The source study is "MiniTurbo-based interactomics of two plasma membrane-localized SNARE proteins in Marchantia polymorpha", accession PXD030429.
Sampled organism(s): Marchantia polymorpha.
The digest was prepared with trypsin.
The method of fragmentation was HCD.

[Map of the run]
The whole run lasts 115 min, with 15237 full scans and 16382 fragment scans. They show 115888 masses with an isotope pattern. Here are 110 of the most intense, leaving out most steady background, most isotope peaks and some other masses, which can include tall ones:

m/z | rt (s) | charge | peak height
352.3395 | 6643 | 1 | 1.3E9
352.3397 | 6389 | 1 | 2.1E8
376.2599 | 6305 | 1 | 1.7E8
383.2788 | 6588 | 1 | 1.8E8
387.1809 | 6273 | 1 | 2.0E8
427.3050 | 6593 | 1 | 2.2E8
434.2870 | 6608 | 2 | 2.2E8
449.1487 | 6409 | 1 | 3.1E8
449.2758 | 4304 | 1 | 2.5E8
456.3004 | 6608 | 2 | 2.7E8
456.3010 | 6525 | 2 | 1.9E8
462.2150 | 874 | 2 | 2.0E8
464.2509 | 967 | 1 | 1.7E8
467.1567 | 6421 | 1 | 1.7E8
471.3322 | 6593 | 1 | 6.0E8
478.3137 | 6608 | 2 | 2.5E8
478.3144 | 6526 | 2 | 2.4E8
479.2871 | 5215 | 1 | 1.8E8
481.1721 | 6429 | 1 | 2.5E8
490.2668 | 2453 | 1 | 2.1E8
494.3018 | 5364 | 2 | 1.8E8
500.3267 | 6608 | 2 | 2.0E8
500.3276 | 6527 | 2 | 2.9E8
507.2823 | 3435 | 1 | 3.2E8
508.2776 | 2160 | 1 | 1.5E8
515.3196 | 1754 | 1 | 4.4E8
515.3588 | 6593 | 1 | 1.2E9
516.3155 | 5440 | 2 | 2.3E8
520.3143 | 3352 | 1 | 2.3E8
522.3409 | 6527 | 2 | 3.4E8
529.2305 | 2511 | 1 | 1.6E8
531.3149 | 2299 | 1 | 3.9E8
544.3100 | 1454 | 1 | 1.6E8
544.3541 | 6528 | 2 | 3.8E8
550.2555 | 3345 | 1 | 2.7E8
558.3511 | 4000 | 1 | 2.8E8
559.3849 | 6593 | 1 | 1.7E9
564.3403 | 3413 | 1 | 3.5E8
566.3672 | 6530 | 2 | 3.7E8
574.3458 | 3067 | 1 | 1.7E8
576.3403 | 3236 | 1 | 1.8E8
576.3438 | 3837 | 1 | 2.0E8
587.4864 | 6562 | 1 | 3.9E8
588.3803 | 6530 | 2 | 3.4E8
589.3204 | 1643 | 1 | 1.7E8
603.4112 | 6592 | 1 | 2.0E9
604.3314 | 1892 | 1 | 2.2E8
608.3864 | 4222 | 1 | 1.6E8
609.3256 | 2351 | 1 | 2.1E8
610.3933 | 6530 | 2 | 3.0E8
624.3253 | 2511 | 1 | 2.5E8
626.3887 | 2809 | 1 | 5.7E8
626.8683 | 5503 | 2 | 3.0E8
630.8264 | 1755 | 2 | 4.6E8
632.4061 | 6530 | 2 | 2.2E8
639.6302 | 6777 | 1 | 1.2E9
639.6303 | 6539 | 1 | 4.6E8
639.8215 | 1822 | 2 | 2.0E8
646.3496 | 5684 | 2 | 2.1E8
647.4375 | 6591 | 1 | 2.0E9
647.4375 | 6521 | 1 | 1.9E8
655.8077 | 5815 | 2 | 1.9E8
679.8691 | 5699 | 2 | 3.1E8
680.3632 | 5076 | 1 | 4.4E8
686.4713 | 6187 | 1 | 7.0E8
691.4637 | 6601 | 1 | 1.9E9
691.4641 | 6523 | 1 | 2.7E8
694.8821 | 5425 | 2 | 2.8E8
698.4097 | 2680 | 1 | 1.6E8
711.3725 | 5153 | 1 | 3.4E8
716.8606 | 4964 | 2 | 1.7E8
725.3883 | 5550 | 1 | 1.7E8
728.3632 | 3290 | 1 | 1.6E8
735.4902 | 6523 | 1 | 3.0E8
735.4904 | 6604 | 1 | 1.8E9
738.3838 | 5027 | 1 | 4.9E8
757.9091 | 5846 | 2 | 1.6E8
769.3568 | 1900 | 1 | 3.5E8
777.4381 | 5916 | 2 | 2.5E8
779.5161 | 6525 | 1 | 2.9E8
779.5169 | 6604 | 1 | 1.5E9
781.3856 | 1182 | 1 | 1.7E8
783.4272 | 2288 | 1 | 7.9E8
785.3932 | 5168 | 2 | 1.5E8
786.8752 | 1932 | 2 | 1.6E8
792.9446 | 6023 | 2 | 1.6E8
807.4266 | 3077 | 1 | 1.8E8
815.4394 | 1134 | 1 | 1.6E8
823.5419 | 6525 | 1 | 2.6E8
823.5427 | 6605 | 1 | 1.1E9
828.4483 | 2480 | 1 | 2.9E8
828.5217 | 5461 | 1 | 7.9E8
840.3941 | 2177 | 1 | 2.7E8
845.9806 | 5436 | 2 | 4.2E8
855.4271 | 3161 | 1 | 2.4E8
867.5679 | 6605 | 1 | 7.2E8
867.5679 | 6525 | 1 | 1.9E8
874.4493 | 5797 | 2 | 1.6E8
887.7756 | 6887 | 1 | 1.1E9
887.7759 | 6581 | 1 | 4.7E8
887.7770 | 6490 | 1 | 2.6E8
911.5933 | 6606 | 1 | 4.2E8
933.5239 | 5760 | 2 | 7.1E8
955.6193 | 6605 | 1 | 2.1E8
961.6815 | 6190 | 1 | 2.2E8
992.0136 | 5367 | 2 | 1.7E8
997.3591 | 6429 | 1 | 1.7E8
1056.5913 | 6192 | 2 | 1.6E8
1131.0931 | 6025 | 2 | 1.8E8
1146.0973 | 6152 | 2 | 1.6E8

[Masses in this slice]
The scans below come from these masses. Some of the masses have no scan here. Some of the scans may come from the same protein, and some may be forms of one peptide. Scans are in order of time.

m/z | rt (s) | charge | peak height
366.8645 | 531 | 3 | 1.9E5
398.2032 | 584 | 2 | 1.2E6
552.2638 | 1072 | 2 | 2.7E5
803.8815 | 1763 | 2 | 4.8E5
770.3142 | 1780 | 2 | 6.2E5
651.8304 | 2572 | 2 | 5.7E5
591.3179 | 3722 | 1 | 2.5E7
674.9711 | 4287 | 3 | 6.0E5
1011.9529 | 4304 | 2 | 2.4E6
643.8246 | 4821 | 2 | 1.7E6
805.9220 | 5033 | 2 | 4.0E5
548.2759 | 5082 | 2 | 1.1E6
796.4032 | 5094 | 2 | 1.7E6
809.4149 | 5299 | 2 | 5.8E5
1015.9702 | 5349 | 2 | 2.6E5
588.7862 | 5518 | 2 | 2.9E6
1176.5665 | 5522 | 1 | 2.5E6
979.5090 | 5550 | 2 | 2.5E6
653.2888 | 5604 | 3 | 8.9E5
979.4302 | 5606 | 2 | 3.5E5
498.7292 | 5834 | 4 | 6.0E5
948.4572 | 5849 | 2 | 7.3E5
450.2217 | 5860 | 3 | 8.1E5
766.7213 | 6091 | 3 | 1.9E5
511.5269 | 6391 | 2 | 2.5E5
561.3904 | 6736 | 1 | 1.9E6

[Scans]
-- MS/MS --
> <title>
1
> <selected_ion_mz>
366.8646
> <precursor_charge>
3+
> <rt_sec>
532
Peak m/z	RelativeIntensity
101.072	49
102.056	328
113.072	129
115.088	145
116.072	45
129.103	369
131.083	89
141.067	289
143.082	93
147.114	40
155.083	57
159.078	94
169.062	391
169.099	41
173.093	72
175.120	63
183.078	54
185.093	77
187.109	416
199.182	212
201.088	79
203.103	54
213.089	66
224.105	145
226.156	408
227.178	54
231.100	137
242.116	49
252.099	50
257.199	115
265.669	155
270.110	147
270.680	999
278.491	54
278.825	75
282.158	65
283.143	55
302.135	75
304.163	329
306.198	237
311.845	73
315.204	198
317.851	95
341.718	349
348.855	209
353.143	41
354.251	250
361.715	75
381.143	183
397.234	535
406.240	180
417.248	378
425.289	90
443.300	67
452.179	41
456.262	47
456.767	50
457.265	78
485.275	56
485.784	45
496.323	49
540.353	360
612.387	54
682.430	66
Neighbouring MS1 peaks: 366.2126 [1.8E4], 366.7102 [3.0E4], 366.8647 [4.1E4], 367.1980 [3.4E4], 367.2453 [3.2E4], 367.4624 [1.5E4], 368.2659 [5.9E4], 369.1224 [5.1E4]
Candidate peptides:
  EGTEAAPKKPA: confident, 99%
Assignments: 102.056 [a1]; 115.088 [int. AA-CO]; 143.082 [int. AA]; 159.078 [a2]; 169.062 [b2-H2O]; 169.099 [y2-H2O]; 173.093 [int. EA-CO]; 183.078 [int. EA-H2O]; 187.109 [y2]; 201.088 [int. EA]; 203.103 [int. TE-CO]; 213.089 [int. TE-H2O]; 226.156 [int. PK]; 231.100 [int. TE]; 257.199 [int. KK]; 270.110 [b3-H2O]; 270.680 [y5++]; 302.135 [int. TEA]; 306.198 [y6++]; 315.204 [y3]; 341.718 [y7++]; 354.251 [int. PKK]; 397.234 [y8-H2O++]; 406.240 [y8++]; 425.289 [y4-H2O]; 443.300 [y4]; 456.767 [y9++]; 485.275 [y10++]; 540.353 [y5]; 682.430 [y7]

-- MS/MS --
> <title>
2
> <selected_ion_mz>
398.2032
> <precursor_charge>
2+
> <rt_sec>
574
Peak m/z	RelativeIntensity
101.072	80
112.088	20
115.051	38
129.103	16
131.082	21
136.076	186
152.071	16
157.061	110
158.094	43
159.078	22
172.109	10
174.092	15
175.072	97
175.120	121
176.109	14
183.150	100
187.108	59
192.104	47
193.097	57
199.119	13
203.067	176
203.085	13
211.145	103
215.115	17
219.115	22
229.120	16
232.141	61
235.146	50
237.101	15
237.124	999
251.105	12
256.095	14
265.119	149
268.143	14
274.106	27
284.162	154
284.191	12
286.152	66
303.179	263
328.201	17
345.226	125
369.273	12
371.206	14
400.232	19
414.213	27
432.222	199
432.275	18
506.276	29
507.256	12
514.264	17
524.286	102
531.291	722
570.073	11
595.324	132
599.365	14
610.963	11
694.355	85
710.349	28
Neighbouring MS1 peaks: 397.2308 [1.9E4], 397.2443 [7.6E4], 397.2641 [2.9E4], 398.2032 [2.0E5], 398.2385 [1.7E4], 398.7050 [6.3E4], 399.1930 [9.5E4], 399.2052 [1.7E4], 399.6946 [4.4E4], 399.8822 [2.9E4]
Candidate peptides:
  TYLDAGR: probable, 85%
Assignments: 112.088 [immonium R-NH3]; 136.076 [immonium Y]; 158.094 [y1-NH3]; 175.120 [y1]; 215.115 [y2-NH3]; 229.120 [int. LD]; 232.141 [y2]; 237.124 [a2]; 265.119 [b2]; 286.152 [y3-NH3]; 303.179 [y3]; 514.264 [y5-NH3]; 531.291 [y5]; 694.355 [y6]

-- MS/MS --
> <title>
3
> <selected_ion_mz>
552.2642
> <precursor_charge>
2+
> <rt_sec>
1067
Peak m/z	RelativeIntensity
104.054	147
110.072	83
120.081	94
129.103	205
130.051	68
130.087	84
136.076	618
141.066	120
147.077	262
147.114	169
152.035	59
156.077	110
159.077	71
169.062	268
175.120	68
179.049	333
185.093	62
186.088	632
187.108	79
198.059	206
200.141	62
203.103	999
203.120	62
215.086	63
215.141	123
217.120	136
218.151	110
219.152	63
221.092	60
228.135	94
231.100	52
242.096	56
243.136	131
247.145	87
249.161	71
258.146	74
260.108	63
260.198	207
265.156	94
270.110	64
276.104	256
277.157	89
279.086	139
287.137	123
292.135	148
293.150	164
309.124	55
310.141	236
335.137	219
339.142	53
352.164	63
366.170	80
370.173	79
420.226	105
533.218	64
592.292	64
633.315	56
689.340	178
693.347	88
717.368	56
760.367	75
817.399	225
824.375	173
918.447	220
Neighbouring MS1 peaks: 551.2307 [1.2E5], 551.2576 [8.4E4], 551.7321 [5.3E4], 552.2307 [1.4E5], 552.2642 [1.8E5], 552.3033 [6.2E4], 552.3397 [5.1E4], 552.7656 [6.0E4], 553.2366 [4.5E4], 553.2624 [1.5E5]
Candidate peptides:
  GQTGAGNNWAK: confident, 99%
Assignments: 129.103 [y1-H2O]; 130.087 [y1-NH3]; 147.114 [y1]; 169.062 [b2-NH3]; 186.088 [b2]; 200.141 [y2-H2O]; 218.151 [y2]; 270.110 [b3-NH3]; 287.137 [b3]; 689.340 [y6]; 817.399 [y8]; 918.447 [y9]

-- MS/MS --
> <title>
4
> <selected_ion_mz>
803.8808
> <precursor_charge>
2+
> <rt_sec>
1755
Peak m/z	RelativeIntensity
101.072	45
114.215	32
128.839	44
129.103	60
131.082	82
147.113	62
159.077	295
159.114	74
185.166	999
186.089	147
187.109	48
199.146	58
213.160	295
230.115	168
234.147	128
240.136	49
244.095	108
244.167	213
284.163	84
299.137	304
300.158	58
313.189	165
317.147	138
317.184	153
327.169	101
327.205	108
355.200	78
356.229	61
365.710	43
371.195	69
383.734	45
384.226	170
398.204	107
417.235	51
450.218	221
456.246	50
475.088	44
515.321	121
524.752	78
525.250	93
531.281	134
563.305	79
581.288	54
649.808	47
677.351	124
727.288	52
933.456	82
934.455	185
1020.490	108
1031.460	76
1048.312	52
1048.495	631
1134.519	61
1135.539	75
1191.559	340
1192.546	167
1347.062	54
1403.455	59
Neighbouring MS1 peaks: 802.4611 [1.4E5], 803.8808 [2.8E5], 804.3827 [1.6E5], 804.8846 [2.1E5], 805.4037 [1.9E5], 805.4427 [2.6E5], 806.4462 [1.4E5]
Candidate peptides:
  SAASVGNSESSVSAEPK: confident, 99%
Assignments: 129.103 [y1-H2O]; 131.082 [a2]; 147.113 [y1]; 159.077 [b2]; 230.115 [b3]; 244.167 [y2]; 299.137 [b4-H2O]; 317.147 [b4]; 355.200 [y3-H2O]; 398.204 [b5-H2O]; 531.281 [y5]; 933.456 [y9]; 1020.490 [y10]; 1191.559 [y12]

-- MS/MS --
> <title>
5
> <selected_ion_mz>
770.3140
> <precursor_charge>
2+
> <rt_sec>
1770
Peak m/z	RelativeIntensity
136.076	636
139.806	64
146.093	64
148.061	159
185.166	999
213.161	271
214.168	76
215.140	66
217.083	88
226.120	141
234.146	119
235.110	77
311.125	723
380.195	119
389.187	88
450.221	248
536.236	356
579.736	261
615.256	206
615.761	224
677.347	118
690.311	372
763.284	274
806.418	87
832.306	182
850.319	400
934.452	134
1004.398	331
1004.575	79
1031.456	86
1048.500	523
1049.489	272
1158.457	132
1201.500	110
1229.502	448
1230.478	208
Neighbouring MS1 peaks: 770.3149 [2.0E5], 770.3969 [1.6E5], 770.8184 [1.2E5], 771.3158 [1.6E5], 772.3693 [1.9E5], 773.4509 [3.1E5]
Candidate peptides:
  SSDDRSDSPGPGAYE: probable, 90%
Assignments: 136.076 [immonium Y]; 148.061 [y1]; 226.120 [int. PGA]; 235.110 [int. AY]; 311.125 [y2]; 380.195 [int. PGPGA]; 536.236 [y5]; 579.736 [b12++]; 615.256 [b13++]; 615.761 [b13++ isotope]; 690.311 [y7]; 763.284 [b7]; 832.306 [b8-H2O]; 850.319 [b8]; 1004.398 [b10]; 1158.457 [b12]; 1229.502 [b13]

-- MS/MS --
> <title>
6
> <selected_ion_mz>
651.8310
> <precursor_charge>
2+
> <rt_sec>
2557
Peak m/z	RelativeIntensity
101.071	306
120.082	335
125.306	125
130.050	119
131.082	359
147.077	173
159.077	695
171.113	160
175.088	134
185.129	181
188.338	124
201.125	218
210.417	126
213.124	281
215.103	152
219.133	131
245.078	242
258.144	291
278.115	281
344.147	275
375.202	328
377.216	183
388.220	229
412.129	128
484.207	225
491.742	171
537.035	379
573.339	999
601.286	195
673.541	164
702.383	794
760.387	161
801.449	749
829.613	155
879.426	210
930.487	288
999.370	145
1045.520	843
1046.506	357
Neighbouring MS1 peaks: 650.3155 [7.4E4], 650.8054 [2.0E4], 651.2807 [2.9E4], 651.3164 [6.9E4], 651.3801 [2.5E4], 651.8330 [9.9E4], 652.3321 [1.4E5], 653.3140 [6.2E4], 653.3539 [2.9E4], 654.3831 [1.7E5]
Candidate peptides:
  SAVDEVEPVTTR: confident, 99%
Assignments: 131.082 [a2]; 159.077 [b2]; 171.113 [int. AV]; 201.125 [int. VT]; 215.103 [int. VD]; 245.078 [int. DE]; 258.144 [b3]; 344.147 [int. VDE]; 377.216 [y3]; 484.207 [b5-H2O]; 573.339 [y5]; 601.286 [b6]; 702.383 [y6]; 801.449 [y7]; 930.487 [y8]; 1045.520 [y9]

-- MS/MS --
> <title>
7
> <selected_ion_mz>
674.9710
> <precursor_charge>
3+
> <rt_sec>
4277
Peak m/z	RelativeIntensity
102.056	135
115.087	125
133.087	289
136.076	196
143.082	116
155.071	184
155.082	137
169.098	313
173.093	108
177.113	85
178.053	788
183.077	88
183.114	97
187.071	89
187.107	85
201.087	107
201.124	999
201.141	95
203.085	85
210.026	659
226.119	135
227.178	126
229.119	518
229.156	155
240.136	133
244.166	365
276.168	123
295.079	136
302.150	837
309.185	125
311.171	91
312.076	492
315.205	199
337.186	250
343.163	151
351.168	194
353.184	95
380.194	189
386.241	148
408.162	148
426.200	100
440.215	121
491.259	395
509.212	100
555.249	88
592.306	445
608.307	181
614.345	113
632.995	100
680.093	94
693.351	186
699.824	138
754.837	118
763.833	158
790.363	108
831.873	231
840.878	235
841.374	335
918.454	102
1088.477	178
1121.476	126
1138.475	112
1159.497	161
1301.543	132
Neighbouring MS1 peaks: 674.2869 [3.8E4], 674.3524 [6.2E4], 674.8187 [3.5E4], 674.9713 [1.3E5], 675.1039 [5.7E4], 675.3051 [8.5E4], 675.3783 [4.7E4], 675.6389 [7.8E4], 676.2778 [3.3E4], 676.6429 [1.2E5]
Candidate peptides:
  DLNPGPGAYTDDNTTSQTR: confident, 99%
Assignments: 136.076 [immonium Y]; 201.124 [a2]; 226.119 [int. PGA]; 229.119 [b2]; 276.168 [y2]; 343.163 [b3]; 380.194 [int. PGPGA]; 440.215 [b4]; 491.259 [y4]; 592.306 [y5]; 693.351 [y6]; 754.837 [y14-H2O++]; 763.833 [y14++]; 790.363 [y7-NH3]; 831.873 [y16-H2O++]; 840.878 [y16++]; 841.374 [y16++ isotope]; 1121.476 [y10-NH3]; 1138.475 [y10]; 1301.543 [y11]

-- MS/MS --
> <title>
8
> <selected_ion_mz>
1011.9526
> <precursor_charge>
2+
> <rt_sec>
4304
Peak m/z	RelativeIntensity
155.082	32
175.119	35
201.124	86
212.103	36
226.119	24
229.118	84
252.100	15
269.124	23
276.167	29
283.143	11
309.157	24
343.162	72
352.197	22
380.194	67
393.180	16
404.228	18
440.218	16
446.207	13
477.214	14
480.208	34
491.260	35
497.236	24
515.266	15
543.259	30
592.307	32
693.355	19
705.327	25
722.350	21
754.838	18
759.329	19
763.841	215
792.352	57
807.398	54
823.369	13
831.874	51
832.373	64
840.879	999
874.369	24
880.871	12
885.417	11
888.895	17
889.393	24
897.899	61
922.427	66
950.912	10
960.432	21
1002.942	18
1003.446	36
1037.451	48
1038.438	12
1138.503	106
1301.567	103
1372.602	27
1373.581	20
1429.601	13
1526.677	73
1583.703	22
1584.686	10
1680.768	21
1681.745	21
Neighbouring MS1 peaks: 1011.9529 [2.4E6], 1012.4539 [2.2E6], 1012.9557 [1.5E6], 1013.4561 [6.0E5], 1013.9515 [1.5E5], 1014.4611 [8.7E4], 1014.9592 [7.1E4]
Same neutral mass as scan 7, at another charge and at about the same time. Shared peaks include scan 7's b4, y2, y4, y5, y6, y11, y14++ and y16++.
Candidate peptides:
  DLNPGPGAYTDDNTTSQTR: confident, 99%
Assignments: 155.082 [int. PG]; 175.119 [y1]; 201.124 [a2]; 212.103 [int. NP]; 226.119 [int. PGA]; 229.118 [b2]; 269.124 [int. NPG]; 276.167 [y2]; 283.143 [int. GPGA]; 309.157 [int. PGPG]; 343.162 [b3]; 380.194 [int. PGPGA]; 393.180 [int. GAYT]; 404.228 [y3]; 440.218 [b4]; 480.208 [b5-NH3]; 491.260 [y4]; 497.236 [b5]; 543.259 [int. PGPGAY]; 592.307 [y5]; 693.355 [y6]; 705.327 [b8-NH3]; 722.350 [b8]; 754.838 [y14-H2O++]; 763.841 [y14++]; 792.352 [y15++]; 807.398 [y7]; 831.874 [y16-H2O++]; 832.373 [y16-NH3++]; 840.879 [y16++]; 885.417 [b9]; 888.895 [y17-H2O++]; 889.393 [y17-NH3++]; 897.899 [y17++]; 922.427 [y8]; 1002.942 [p-H2O++]; 1003.446 [p-NH3++]; 1037.451 [y9]; 1138.503 [y10]; 1301.567 [y11]; 1372.602 [y12]; 1526.677 [y14]; 1583.703 [y15]; 1680.768 [y16]

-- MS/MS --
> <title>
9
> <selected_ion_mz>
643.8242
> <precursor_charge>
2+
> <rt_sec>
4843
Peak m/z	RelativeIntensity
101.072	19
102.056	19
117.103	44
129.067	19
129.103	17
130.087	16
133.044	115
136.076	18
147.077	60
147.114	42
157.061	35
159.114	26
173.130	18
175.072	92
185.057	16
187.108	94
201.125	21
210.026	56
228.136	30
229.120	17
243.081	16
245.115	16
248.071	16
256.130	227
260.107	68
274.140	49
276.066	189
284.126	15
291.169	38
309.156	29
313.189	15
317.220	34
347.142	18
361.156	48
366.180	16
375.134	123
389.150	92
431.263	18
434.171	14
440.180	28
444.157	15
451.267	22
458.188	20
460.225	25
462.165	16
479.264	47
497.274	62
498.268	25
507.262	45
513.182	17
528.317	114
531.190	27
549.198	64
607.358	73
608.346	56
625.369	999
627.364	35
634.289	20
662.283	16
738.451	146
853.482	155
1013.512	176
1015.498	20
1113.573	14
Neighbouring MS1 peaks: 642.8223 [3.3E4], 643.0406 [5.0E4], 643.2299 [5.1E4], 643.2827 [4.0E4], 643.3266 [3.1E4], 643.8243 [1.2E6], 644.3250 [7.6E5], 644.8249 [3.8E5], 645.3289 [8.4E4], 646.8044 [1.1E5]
Candidate peptides:
  SSVC(+57.02)DIPPNGLK: confident, 99%
Assignments: 129.103 [y1-H2O]; 130.087 [y1-NH3]; 133.044 [immonium C(cam)]; 147.077 [a2]; 147.114 [y1]; 157.061 [b2-H2O]; 159.114 [int. SV-CO]; 175.072 [b2]; 187.108 [int. SV]; 201.125 [int. DI-CO]; 229.120 [int. DI]; 248.071 [int. C(+57.02)D-CO]; 256.130 [b3-H2O]; 260.107 [int. VC(+57.02)]; 274.140 [b3]; 276.066 [int. C(+57.02)D]; 309.156 [int. PPN]; 313.189 [y6++]; 317.220 [y3]; 347.142 [int. SVC(+57.02)]; 366.180 [int. PPNG]; 375.134 [int. VC(+57.02)D]; 389.150 [int. C(+57.02)DI]; 431.263 [y4]; 434.171 [b4]; 462.165 [int. SVC(+57.02)D]; 479.264 [int. PPNGL]; 507.262 [y9++]; 528.317 [y5]; 531.190 [b5-H2O]; 549.198 [b5]; 608.346 [y6-NH3]; 625.369 [y6]; 634.289 [a6]; 662.283 [b6]; 738.451 [y7]; 853.482 [y8]; 1013.512 [y9]

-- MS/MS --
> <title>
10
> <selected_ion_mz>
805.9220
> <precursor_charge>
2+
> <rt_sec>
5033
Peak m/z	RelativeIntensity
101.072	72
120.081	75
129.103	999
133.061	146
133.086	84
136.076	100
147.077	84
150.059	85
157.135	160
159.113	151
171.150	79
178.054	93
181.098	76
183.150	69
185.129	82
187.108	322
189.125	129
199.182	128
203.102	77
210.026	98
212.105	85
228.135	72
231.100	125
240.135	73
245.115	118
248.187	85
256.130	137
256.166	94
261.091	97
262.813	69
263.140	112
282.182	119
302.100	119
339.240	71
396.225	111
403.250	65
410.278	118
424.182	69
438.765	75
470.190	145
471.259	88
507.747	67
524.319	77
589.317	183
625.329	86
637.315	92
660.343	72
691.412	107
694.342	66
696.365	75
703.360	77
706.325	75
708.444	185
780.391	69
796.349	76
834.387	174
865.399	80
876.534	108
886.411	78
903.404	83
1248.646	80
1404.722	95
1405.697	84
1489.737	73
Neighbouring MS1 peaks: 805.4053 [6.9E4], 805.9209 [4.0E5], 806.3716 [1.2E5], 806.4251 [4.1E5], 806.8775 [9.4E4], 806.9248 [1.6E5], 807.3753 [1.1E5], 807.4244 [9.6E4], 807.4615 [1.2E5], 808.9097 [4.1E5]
Candidate peptides:
  AIKPIANPAADDASSVA: confident, 99%
Assignments: 157.135 [a2]; 185.129 [b2]; 189.125 [y2]; 240.135 [int. PAA]; 282.182 [int. PIA]; 302.100 [int. ADD]; 339.240 [int. IKP]; 396.225 [int. PIAN]; 403.250 [b8++]; 410.278 [b4]; 438.765 [b9++]; 470.190 [int. PAADD]; 589.317 [b12++]; 691.412 [b7-NH3]; 703.360 [b15-NH3++]; 708.444 [b7]; 876.534 [b9]; 903.404 [y10]; 1248.646 [b13]; 1404.722 [b15-H2O]; 1405.697 [b15-NH3]

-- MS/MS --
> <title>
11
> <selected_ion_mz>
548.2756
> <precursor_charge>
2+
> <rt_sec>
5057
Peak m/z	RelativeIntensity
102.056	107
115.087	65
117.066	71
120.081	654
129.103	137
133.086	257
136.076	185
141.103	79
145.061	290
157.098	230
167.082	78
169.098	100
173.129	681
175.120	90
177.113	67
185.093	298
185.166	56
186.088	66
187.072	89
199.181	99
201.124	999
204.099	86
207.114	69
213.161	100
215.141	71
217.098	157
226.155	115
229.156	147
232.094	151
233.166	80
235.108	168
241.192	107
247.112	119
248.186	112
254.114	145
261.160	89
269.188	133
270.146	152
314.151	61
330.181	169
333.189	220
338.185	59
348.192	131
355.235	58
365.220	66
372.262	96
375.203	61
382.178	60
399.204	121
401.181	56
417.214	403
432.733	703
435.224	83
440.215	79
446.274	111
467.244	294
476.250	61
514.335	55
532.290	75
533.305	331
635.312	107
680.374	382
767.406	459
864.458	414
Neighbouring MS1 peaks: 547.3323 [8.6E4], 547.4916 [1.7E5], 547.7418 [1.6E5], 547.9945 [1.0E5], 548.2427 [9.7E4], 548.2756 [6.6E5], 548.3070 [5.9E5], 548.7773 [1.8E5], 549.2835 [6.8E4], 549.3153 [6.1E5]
Candidate peptides:
  SGSPSFSIGTR: confident, 99%
Assignments: 117.066 [a2]; 120.081 [immonium F]; 145.061 [b2]; 175.120 [y1]; 204.099 [a3]; 232.094 [b3]; 330.181 [int. FSI-H2O]; 333.189 [y3]; 348.192 [int. FSI]; 375.203 [y7-H2O++]; 432.733 [y8++]; 435.224 [int. SFSI]; 446.274 [y4]; 467.244 [y9-H2O++]; 476.250 [y9++]; 533.305 [y5]; 680.374 [y6]; 767.406 [y7]; 864.458 [y8]

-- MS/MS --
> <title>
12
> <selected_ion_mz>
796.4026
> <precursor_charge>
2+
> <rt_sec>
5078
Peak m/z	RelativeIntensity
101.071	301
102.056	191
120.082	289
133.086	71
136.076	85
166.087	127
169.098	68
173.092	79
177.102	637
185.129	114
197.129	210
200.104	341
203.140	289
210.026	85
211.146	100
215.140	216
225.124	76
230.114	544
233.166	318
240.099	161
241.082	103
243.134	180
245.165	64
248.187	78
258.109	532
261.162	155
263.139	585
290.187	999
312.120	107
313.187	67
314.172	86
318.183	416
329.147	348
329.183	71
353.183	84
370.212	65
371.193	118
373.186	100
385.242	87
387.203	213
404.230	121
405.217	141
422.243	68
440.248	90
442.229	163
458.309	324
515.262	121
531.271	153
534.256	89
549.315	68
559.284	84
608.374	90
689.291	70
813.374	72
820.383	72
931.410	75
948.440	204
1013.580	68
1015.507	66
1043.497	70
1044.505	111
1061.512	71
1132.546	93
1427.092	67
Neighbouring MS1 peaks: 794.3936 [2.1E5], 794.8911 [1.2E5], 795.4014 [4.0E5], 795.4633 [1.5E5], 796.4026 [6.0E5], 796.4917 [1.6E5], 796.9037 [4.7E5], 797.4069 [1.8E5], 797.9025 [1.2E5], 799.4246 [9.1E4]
Candidate peptides:
  IFSGTANEQLAQEIA: confident, 99%
Assignments: 101.071 [immonium Q]; 102.056 [immonium E]; 120.082 [immonium F]; 185.129 [y2-H2O]; 203.140 [y2]; 230.114 [int. GTA]; 233.166 [a2]; 261.162 [b2]; 313.187 [int. QLA]; 314.172 [y3-H2O]; 329.147 [int. AQE]; 353.183 [int. EQL-H2O]; 371.193 [int. EQL]; 387.203 [b4-H2O]; 405.217 [b4]; 442.229 [y4-H2O]; 531.271 [y5]; 559.284 [b6-H2O]; 820.383 [b8]; 931.410 [b9-NH3]; 948.440 [b9]; 1015.507 [y9]; 1043.497 [b10-H2O]; 1044.505 [b10-NH3]; 1061.512 [b10]; 1132.546 [b11]

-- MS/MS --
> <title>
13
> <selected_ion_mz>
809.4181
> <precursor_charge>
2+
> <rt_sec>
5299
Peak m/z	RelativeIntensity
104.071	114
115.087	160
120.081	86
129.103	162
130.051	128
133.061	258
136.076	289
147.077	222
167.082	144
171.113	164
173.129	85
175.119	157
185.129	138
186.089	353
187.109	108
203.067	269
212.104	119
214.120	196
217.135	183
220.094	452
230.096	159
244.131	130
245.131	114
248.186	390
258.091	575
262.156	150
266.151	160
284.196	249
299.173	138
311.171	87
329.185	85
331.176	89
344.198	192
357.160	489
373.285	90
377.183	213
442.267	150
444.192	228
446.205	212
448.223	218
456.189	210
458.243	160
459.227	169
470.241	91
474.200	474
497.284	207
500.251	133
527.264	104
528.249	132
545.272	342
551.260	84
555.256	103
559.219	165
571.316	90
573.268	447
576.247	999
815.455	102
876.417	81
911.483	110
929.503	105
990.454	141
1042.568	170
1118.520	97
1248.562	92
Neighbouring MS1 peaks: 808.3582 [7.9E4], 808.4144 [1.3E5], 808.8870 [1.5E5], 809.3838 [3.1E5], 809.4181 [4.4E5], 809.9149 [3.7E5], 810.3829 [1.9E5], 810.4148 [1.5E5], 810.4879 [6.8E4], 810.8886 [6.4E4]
Candidate peptides: no reliable match

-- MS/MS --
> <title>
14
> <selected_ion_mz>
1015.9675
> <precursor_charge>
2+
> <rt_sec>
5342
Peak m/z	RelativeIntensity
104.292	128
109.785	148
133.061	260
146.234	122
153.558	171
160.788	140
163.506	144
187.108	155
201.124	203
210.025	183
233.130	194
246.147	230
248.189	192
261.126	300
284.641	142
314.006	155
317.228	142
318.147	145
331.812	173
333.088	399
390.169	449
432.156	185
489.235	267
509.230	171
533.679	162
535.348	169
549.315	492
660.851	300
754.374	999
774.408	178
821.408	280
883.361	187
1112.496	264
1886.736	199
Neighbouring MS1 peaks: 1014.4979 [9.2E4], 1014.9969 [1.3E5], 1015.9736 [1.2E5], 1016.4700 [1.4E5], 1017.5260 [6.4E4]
Candidate peptides:
  GC(+57.02)DVFLVQPTC(+57.02)PPANENL: probable, 85%
Assignments: 246.147 [y2]; 333.088 [b3]; 432.156 [b4]; 489.235 [y4]; 754.374 [y7]; 1112.496 [y10]

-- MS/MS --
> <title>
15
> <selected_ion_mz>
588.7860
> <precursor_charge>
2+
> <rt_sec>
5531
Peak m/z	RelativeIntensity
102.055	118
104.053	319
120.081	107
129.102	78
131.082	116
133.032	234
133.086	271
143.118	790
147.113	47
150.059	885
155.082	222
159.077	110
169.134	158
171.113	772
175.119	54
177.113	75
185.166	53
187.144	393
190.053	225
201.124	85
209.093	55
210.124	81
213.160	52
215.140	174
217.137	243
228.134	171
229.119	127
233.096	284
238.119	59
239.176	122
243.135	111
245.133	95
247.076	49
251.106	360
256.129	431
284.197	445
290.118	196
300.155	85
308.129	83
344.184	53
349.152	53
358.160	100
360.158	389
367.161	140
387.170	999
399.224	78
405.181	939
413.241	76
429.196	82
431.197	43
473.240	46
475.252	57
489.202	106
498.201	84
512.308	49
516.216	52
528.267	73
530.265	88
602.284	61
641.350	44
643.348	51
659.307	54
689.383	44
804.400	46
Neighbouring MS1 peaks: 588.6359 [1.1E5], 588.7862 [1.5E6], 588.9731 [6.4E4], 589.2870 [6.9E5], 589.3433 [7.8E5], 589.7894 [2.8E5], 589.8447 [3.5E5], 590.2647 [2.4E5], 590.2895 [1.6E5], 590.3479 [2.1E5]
Candidate peptides:
  AVLMDLEPGTM: confident, 99%
Assignments: 102.055 [immonium E]; 104.053 [immonium M]; 131.082 [int. GT-CO]; 143.118 [a2]; 150.059 [y1]; 155.082 [int. PG]; 159.077 [int. GT]; 171.113 [b2]; 185.166 [int. VL-CO]; 201.124 [int. DL-CO]; 213.160 [int. VL]; 215.140 [int. LE-CO]; 217.137 [int. LM-CO]; 229.119 [int. DL]; 233.096 [y2-H2O]; 238.119 [int. PGT-H2O]; 243.135 [int. LE]; 245.133 [int. LM]; 247.076 [int. MD]; 251.106 [y2]; 256.129 [int. PGT]; 284.197 [b3]; 290.118 [y3-H2O]; 308.129 [y3]; 358.160 [int. DLE]; 360.158 [int. LMD]; 387.170 [y4-H2O]; 405.181 [y4]; 473.240 [int. LMDL]; 489.202 [int. MDLE]; 516.216 [y5-H2O]; 530.265 [b5]; 643.348 [b6]

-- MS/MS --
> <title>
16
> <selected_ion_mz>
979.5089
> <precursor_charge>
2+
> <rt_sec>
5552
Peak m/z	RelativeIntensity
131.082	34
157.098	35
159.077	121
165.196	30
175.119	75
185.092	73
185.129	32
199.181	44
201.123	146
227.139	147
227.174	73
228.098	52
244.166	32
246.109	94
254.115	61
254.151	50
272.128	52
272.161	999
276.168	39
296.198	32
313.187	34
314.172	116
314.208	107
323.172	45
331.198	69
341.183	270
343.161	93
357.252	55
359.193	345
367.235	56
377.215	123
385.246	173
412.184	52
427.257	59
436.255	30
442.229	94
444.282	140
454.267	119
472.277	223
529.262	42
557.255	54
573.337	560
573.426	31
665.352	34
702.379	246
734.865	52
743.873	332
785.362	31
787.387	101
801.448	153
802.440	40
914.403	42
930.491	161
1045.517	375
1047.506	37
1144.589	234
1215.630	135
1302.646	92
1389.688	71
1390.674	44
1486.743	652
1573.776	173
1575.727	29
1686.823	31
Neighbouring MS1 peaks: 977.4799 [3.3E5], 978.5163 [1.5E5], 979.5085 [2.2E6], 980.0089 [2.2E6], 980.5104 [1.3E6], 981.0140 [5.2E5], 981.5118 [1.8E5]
Compared with scan 6, this peptide measures about 655.36 Da heavier. Recurring here: that scan's b2, y3, y5, y6, y7, y8 and y9.
Candidate peptides:
  SAILSPSSAVDEVEPVTTR: confident, 99%
Assignments: 131.082 [a2]; 157.098 [int. SP-CO]; 159.077 [b2]; 175.119 [y1]; 185.092 [int. SP]; 185.129 [int. AI]; 199.181 [int. IL-CO]; 201.123 [int. LS]; 227.174 [int. IL]; 228.098 [int. SSA-H2O]; 244.166 [a3]; 246.109 [int. SSA]; 254.151 [b3-H2O]; 272.161 [b3]; 276.168 [y2]; 296.198 [int. ILS-H2O]; 314.208 [int. ILS]; 343.161 [int. PSSA]; 357.252 [a4]; 367.235 [b4-H2O]; 377.215 [y3]; 385.246 [b4]; 442.229 [int. PSSAV]; 444.282 [a5]; 454.267 [b5-H2O]; 472.277 [b5]; 557.255 [int. PSSAVD]; 573.337 [y5]; 702.379 [y6]; 734.865 [y14-H2O++]; 743.873 [y14++]; 787.387 [y15++]; 801.448 [y7]; 930.491 [y8]; 1045.517 [y9]; 1144.589 [y10]; 1215.630 [y11]; 1302.646 [y12]; 1389.688 [y13]; 1486.743 [y14]; 1573.776 [y15]

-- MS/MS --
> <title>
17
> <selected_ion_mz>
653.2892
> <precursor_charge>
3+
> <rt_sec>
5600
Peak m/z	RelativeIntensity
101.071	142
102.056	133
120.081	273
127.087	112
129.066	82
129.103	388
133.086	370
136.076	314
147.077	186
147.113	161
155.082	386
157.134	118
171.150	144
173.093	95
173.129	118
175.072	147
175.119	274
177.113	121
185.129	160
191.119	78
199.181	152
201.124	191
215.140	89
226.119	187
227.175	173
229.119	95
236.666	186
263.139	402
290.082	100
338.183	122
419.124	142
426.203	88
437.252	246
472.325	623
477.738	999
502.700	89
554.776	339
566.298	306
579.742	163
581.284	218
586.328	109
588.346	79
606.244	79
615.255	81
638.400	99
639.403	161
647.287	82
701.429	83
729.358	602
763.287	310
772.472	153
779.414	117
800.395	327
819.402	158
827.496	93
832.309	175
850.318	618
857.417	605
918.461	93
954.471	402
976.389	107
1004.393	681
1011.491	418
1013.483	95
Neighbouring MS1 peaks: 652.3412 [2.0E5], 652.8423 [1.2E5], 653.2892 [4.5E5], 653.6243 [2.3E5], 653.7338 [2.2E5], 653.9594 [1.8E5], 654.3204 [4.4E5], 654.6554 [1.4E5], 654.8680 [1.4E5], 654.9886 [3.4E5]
Relative to scan 5, the neutral mass is about 418.23 Da heavier. Recurring here: that scan's b7, b8, b10, b12++ and b13++. Moved by the same mass: that scan's y1 to 566.298 (y4 here), y2 to 729.358 (y5 here), y5 to 954.471 (y8 here).
Candidate peptides:
  SSDDRSDSPGPGAYEVYR: confident, 99%
Assignments: 101.071 [int. GA-CO]; 102.056 [immonium E]; 127.087 [int. PG-CO]; 129.066 [int. GA]; 136.076 [immonium Y]; 147.077 [a2]; 155.082 [int. PG]; 175.072 [b2]; 175.119 [y1]; 201.124 [int. EV-CO]; 226.119 [int. PGA]; 229.119 [int. EV]; 263.139 [int. VY]; 338.183 [y2]; 437.252 [y3]; 477.738 [y8++]; 502.700 [b10++]; 554.776 [y10++]; 566.298 [y4]; 579.742 [b12++]; 615.255 [b13++]; 647.287 [p-H2O+++]; 729.358 [y5]; 763.287 [b7]; 800.395 [y6]; 832.309 [b8-H2O]; 850.318 [b8]; 857.417 [y7]; 954.471 [y8]; 1004.393 [b10]; 1011.491 [y9]
Likely co-fragmented peptide: C(+57.02)EEIALSGGLVR [z=2] - 290.082 [b2]; 419.124 [b3]; 588.346 [y6]; 701.429 [y7]; 772.472 [y8]

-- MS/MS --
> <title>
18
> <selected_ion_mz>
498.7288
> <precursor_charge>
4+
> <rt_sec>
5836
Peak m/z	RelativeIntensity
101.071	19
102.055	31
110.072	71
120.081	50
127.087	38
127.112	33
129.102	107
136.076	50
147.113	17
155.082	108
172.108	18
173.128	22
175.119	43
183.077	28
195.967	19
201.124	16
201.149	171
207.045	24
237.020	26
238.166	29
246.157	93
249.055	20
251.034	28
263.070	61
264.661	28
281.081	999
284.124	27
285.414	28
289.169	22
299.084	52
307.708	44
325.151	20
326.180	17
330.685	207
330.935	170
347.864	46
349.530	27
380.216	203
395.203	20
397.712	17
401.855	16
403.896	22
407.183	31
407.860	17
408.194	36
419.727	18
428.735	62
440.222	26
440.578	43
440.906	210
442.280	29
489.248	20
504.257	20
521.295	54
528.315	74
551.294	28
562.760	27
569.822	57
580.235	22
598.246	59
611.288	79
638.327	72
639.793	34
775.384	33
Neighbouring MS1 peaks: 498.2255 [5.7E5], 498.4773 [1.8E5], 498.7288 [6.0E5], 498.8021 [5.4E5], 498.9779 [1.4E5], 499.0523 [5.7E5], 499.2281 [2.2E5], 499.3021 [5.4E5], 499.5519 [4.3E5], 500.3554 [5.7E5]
Candidate peptides:
  EAKDDGPGPGEYHSGVGYR via the M+1 peak: probable, 90%
Assignments: 102.055 [a1]; 110.072 [immonium H]; 136.076 [immonium Y]; 175.119 [y1]; 183.077 [b2-H2O]; 395.203 [y3]; 407.860 [y11+++]; 408.194 [y11+++ isotope]; 551.294 [y5]; 562.760 [y10++]; 598.246 [b6-H2O]; 611.288 [y11++]; 638.327 [y6]; 639.793 [y12++]; 775.384 [y7]

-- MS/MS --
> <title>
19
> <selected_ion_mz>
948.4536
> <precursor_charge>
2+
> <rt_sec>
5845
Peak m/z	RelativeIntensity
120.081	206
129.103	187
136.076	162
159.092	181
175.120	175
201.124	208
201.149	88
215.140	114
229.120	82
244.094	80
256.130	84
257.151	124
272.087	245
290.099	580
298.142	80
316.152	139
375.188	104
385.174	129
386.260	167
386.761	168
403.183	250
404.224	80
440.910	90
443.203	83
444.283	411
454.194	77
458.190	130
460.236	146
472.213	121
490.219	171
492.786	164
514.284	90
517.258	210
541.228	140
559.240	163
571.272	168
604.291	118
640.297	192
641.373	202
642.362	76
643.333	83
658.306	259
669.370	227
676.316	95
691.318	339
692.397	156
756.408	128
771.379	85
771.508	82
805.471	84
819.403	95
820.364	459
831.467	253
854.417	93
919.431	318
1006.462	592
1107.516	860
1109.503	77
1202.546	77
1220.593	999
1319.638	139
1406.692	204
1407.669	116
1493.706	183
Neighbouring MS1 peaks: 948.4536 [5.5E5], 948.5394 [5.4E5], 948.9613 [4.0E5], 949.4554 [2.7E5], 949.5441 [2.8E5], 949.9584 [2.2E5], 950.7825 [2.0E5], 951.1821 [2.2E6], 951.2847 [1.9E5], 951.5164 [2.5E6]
Candidate peptides:
  SSDLSSVLTSVESSGPGMR: confident, 99%
Assignments: 175.120 [y1]; 201.124 [int. LS]; 215.140 [int. LT]; 229.120 [int. DL]; 272.087 [b3-H2O]; 290.099 [b3]; 298.142 [int. SDL-H2O]; 316.152 [int. SDL]; 375.188 [a4]; 385.174 [b4-H2O]; 403.183 [b4]; 443.203 [y4-NH3]; 460.236 [y4]; 472.213 [b5-H2O]; 490.219 [b5]; 517.258 [y5]; 559.240 [b6-H2O]; 604.291 [y6]; 658.306 [b7-H2O]; 676.316 [b7]; 691.318 [y7]; 771.379 [b8-H2O]; 820.364 [y8]; 919.431 [y9]; 1006.462 [y10]; 1107.516 [y11]; 1220.593 [y12]; 1319.638 [y13]; 1406.692 [y14]; 1493.706 [y15]

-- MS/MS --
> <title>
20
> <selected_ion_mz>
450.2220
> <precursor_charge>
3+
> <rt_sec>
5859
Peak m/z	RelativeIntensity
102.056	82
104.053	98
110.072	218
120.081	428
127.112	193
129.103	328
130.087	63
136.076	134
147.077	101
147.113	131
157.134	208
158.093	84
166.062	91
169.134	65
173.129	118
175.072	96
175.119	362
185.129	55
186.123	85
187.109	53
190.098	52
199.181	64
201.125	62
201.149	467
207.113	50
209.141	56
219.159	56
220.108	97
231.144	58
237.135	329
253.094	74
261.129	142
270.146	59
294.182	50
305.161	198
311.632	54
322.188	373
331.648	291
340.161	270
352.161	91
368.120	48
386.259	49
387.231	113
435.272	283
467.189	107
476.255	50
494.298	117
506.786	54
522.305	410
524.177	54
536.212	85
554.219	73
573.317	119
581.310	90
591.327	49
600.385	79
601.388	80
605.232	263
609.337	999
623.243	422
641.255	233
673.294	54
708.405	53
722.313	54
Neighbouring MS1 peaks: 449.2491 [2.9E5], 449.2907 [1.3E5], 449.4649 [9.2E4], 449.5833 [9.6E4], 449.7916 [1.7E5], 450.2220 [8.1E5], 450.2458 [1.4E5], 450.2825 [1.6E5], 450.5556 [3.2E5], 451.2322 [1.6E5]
Candidate peptides:
  VHDDSSVSSIFR: confident, 99%
Assignments: 110.072 [immonium H]; 120.081 [immonium F]; 147.077 [int. SS-CO]; 158.093 [y1-NH3]; 173.129 [int. SI-CO]; 175.072 [int. SS]; 175.119 [y1]; 187.109 [int. SV]; 201.125 [int. SI]; 209.141 [a2]; 237.135 [b2]; 253.094 [int. HD]; 305.161 [y2-NH3]; 322.188 [y2]; 352.161 [b3]; 368.120 [int. HDD]; 435.272 [y3]; 467.189 [b4]; 522.305 [y4]; 536.212 [b5-H2O]; 554.219 [b5]; 591.327 [y5-H2O]; 609.337 [y5]; 623.243 [b6-H2O]; 641.255 [b6]; 708.405 [y6]; 722.313 [b7-H2O]

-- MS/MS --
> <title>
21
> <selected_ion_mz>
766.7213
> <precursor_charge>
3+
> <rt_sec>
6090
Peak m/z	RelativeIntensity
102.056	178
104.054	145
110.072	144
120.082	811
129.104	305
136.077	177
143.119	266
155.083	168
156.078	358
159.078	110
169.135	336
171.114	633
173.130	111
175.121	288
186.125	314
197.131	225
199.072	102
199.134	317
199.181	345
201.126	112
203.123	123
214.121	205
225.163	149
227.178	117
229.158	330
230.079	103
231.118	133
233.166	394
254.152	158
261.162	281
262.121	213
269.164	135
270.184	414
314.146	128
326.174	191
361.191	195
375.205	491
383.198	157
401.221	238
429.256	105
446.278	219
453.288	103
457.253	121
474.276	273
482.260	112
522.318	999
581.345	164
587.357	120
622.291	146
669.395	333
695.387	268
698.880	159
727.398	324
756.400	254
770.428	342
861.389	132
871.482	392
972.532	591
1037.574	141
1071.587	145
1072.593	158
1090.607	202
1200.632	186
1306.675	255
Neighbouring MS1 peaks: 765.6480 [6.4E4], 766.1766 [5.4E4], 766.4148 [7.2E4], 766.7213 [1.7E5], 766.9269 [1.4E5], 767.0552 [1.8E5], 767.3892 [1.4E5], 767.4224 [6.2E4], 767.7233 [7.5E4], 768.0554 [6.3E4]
Candidate peptides:
  VAVMVDDMIDTAGTIANGAALLH: probable, 90%
Assignments: 104.054 [immonium M]; 110.072 [immonium H]; 143.119 [a2]; 156.078 [y1]; 171.114 [b2]; 269.164 [y2]; 270.184 [b3]; 314.146 [int. ANGA]; 375.205 [y8-NH3++]; 401.221 [b4]; 453.288 [y4]; 581.345 [y6]; 695.387 [y7]; 861.389 [b8]; 1037.574 [y11]; 1090.607 [y12-H2O]; 1306.675 [y14-H2O]

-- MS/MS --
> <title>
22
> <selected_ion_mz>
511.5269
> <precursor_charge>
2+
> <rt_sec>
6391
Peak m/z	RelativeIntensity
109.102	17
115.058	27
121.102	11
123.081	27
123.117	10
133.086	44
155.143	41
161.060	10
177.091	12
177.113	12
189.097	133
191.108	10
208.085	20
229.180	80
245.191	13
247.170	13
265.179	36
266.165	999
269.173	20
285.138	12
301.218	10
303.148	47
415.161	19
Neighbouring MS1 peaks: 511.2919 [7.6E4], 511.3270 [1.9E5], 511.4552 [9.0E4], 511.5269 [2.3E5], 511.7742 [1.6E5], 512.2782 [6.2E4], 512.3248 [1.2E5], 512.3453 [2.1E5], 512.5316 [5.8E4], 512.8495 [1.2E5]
Candidate peptides: no reliable match

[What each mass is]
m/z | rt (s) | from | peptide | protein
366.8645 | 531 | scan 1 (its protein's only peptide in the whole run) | EGTEAAPKKPA | Ribosomal protein L37 (A0A176VKT8) (rests on one peptide)
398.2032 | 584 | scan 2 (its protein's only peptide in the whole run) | TYLDAGR | Amine oxidase (A0A176VU52) (rests on one peptide)
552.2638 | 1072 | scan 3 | GQTGAGNNWAK | Tubulin beta chain (A0A176W0X4)
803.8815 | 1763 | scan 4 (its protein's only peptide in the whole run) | SAASVGNSESSVSAEPK | Eukaryotic translation initiation factor 4 gamma 2 (A0A176VZX5) (rests on one peptide)
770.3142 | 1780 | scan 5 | SSDDRSDSPGPGAYE | Uncharacterized protein (A0A176W700)
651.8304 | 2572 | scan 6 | SAVDEVEPVTTR | Dof-type domain-containing protein (A0A2R6X304)
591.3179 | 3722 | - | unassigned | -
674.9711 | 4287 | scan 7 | DLNPGPGAYTDDNTTSQTR | Uncharacterized protein (A0A176W700)
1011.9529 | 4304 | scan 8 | DLNPGPGAYTDDNTTSQTR | Uncharacterized protein (A0A176W700)
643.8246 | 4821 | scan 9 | SSVC(+57.02)DIPPNGLK | Tubulin beta chain (A0A176W0X4)
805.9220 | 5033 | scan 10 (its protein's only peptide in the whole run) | AIKPIANPAADDASSVA | Alpha-1,4 glucan phosphorylase (A0A176WM91) (rests on one peptide)
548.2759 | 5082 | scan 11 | SGSPSFSIGTR | Uncharacterized protein (A0A176W700)
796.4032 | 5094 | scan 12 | IFSGTANEQLAQEIA | ribose-phosphate diphosphokinase (A0AAF6BEB0)
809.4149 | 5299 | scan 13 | unassigned | -
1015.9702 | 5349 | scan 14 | GC(+57.02)DVFLVQPTC(+57.02)PPANENL | ribose-phosphate diphosphokinase (A0AAF6BEB0)
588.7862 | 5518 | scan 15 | AVLMDLEPGTM | Tubulin beta chain (A0A176W0X4)
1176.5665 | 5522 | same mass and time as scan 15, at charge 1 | AVLMDLEPGTM | Tubulin beta chain (A0A176W0X4)
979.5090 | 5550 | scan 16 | SAILSPSSAVDEVEPVTTR | Dof-type domain-containing protein (A0A2R6X304)
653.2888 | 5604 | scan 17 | SSDDRSDSPGPGAYEVYR | Uncharacterized protein (A0A176W700)
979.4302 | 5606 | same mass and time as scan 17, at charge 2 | SSDDRSDSPGPGAYEVYR | Uncharacterized protein (A0A176W700)
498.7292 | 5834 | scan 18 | EAKDDGPGPGEYHSGVGYR via the M+1 peak | Uncharacterized protein (A0A176W700)
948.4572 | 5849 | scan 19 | SSDLSSVLTSVESSGPGMR | Dof-type domain-containing protein (A0A2R6X304)
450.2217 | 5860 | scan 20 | VHDDSSVSSIFR | ribose-phosphate diphosphokinase (A0AAF6BEB0)
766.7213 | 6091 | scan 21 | VAVMVDDMIDTAGTIANGAALLH | ribose-phosphate diphosphokinase (A0AAF6BEB0)
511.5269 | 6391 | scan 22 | unassigned | -
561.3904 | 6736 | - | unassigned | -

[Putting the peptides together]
- Scans 3, 9 and 15: 3 peptides of Tubulin beta chain (AXG93_4022s1140, A0A176W0X4). These scans cover residues 330-340, 360-370 and 618-629 of its 712 residues.
- Scans 5, 7, 8, 11, 17 and 18: 5 peptides of Uncharacterized protein (AXG93_684s1270, A0A176W700). These scans cover residues 90-108, 181-191, 194-211 and 232-250 of its 290 residues.
- Scans 6, 16 and 19: 3 peptides of Dof-type domain-containing protein (MARPO_0040s0134, A0A2R6X304). These scans cover residues 110-128 and 355-373 of its 452 residues.
- Scans 12, 14, 20 and 21: 4 peptides of ribose-phosphate diphosphokinase (Mp_5g02770, A0AAF6BEB0). These scans cover residues 117-131, 161-178, 337-359 and 424-435 of its 435 residues.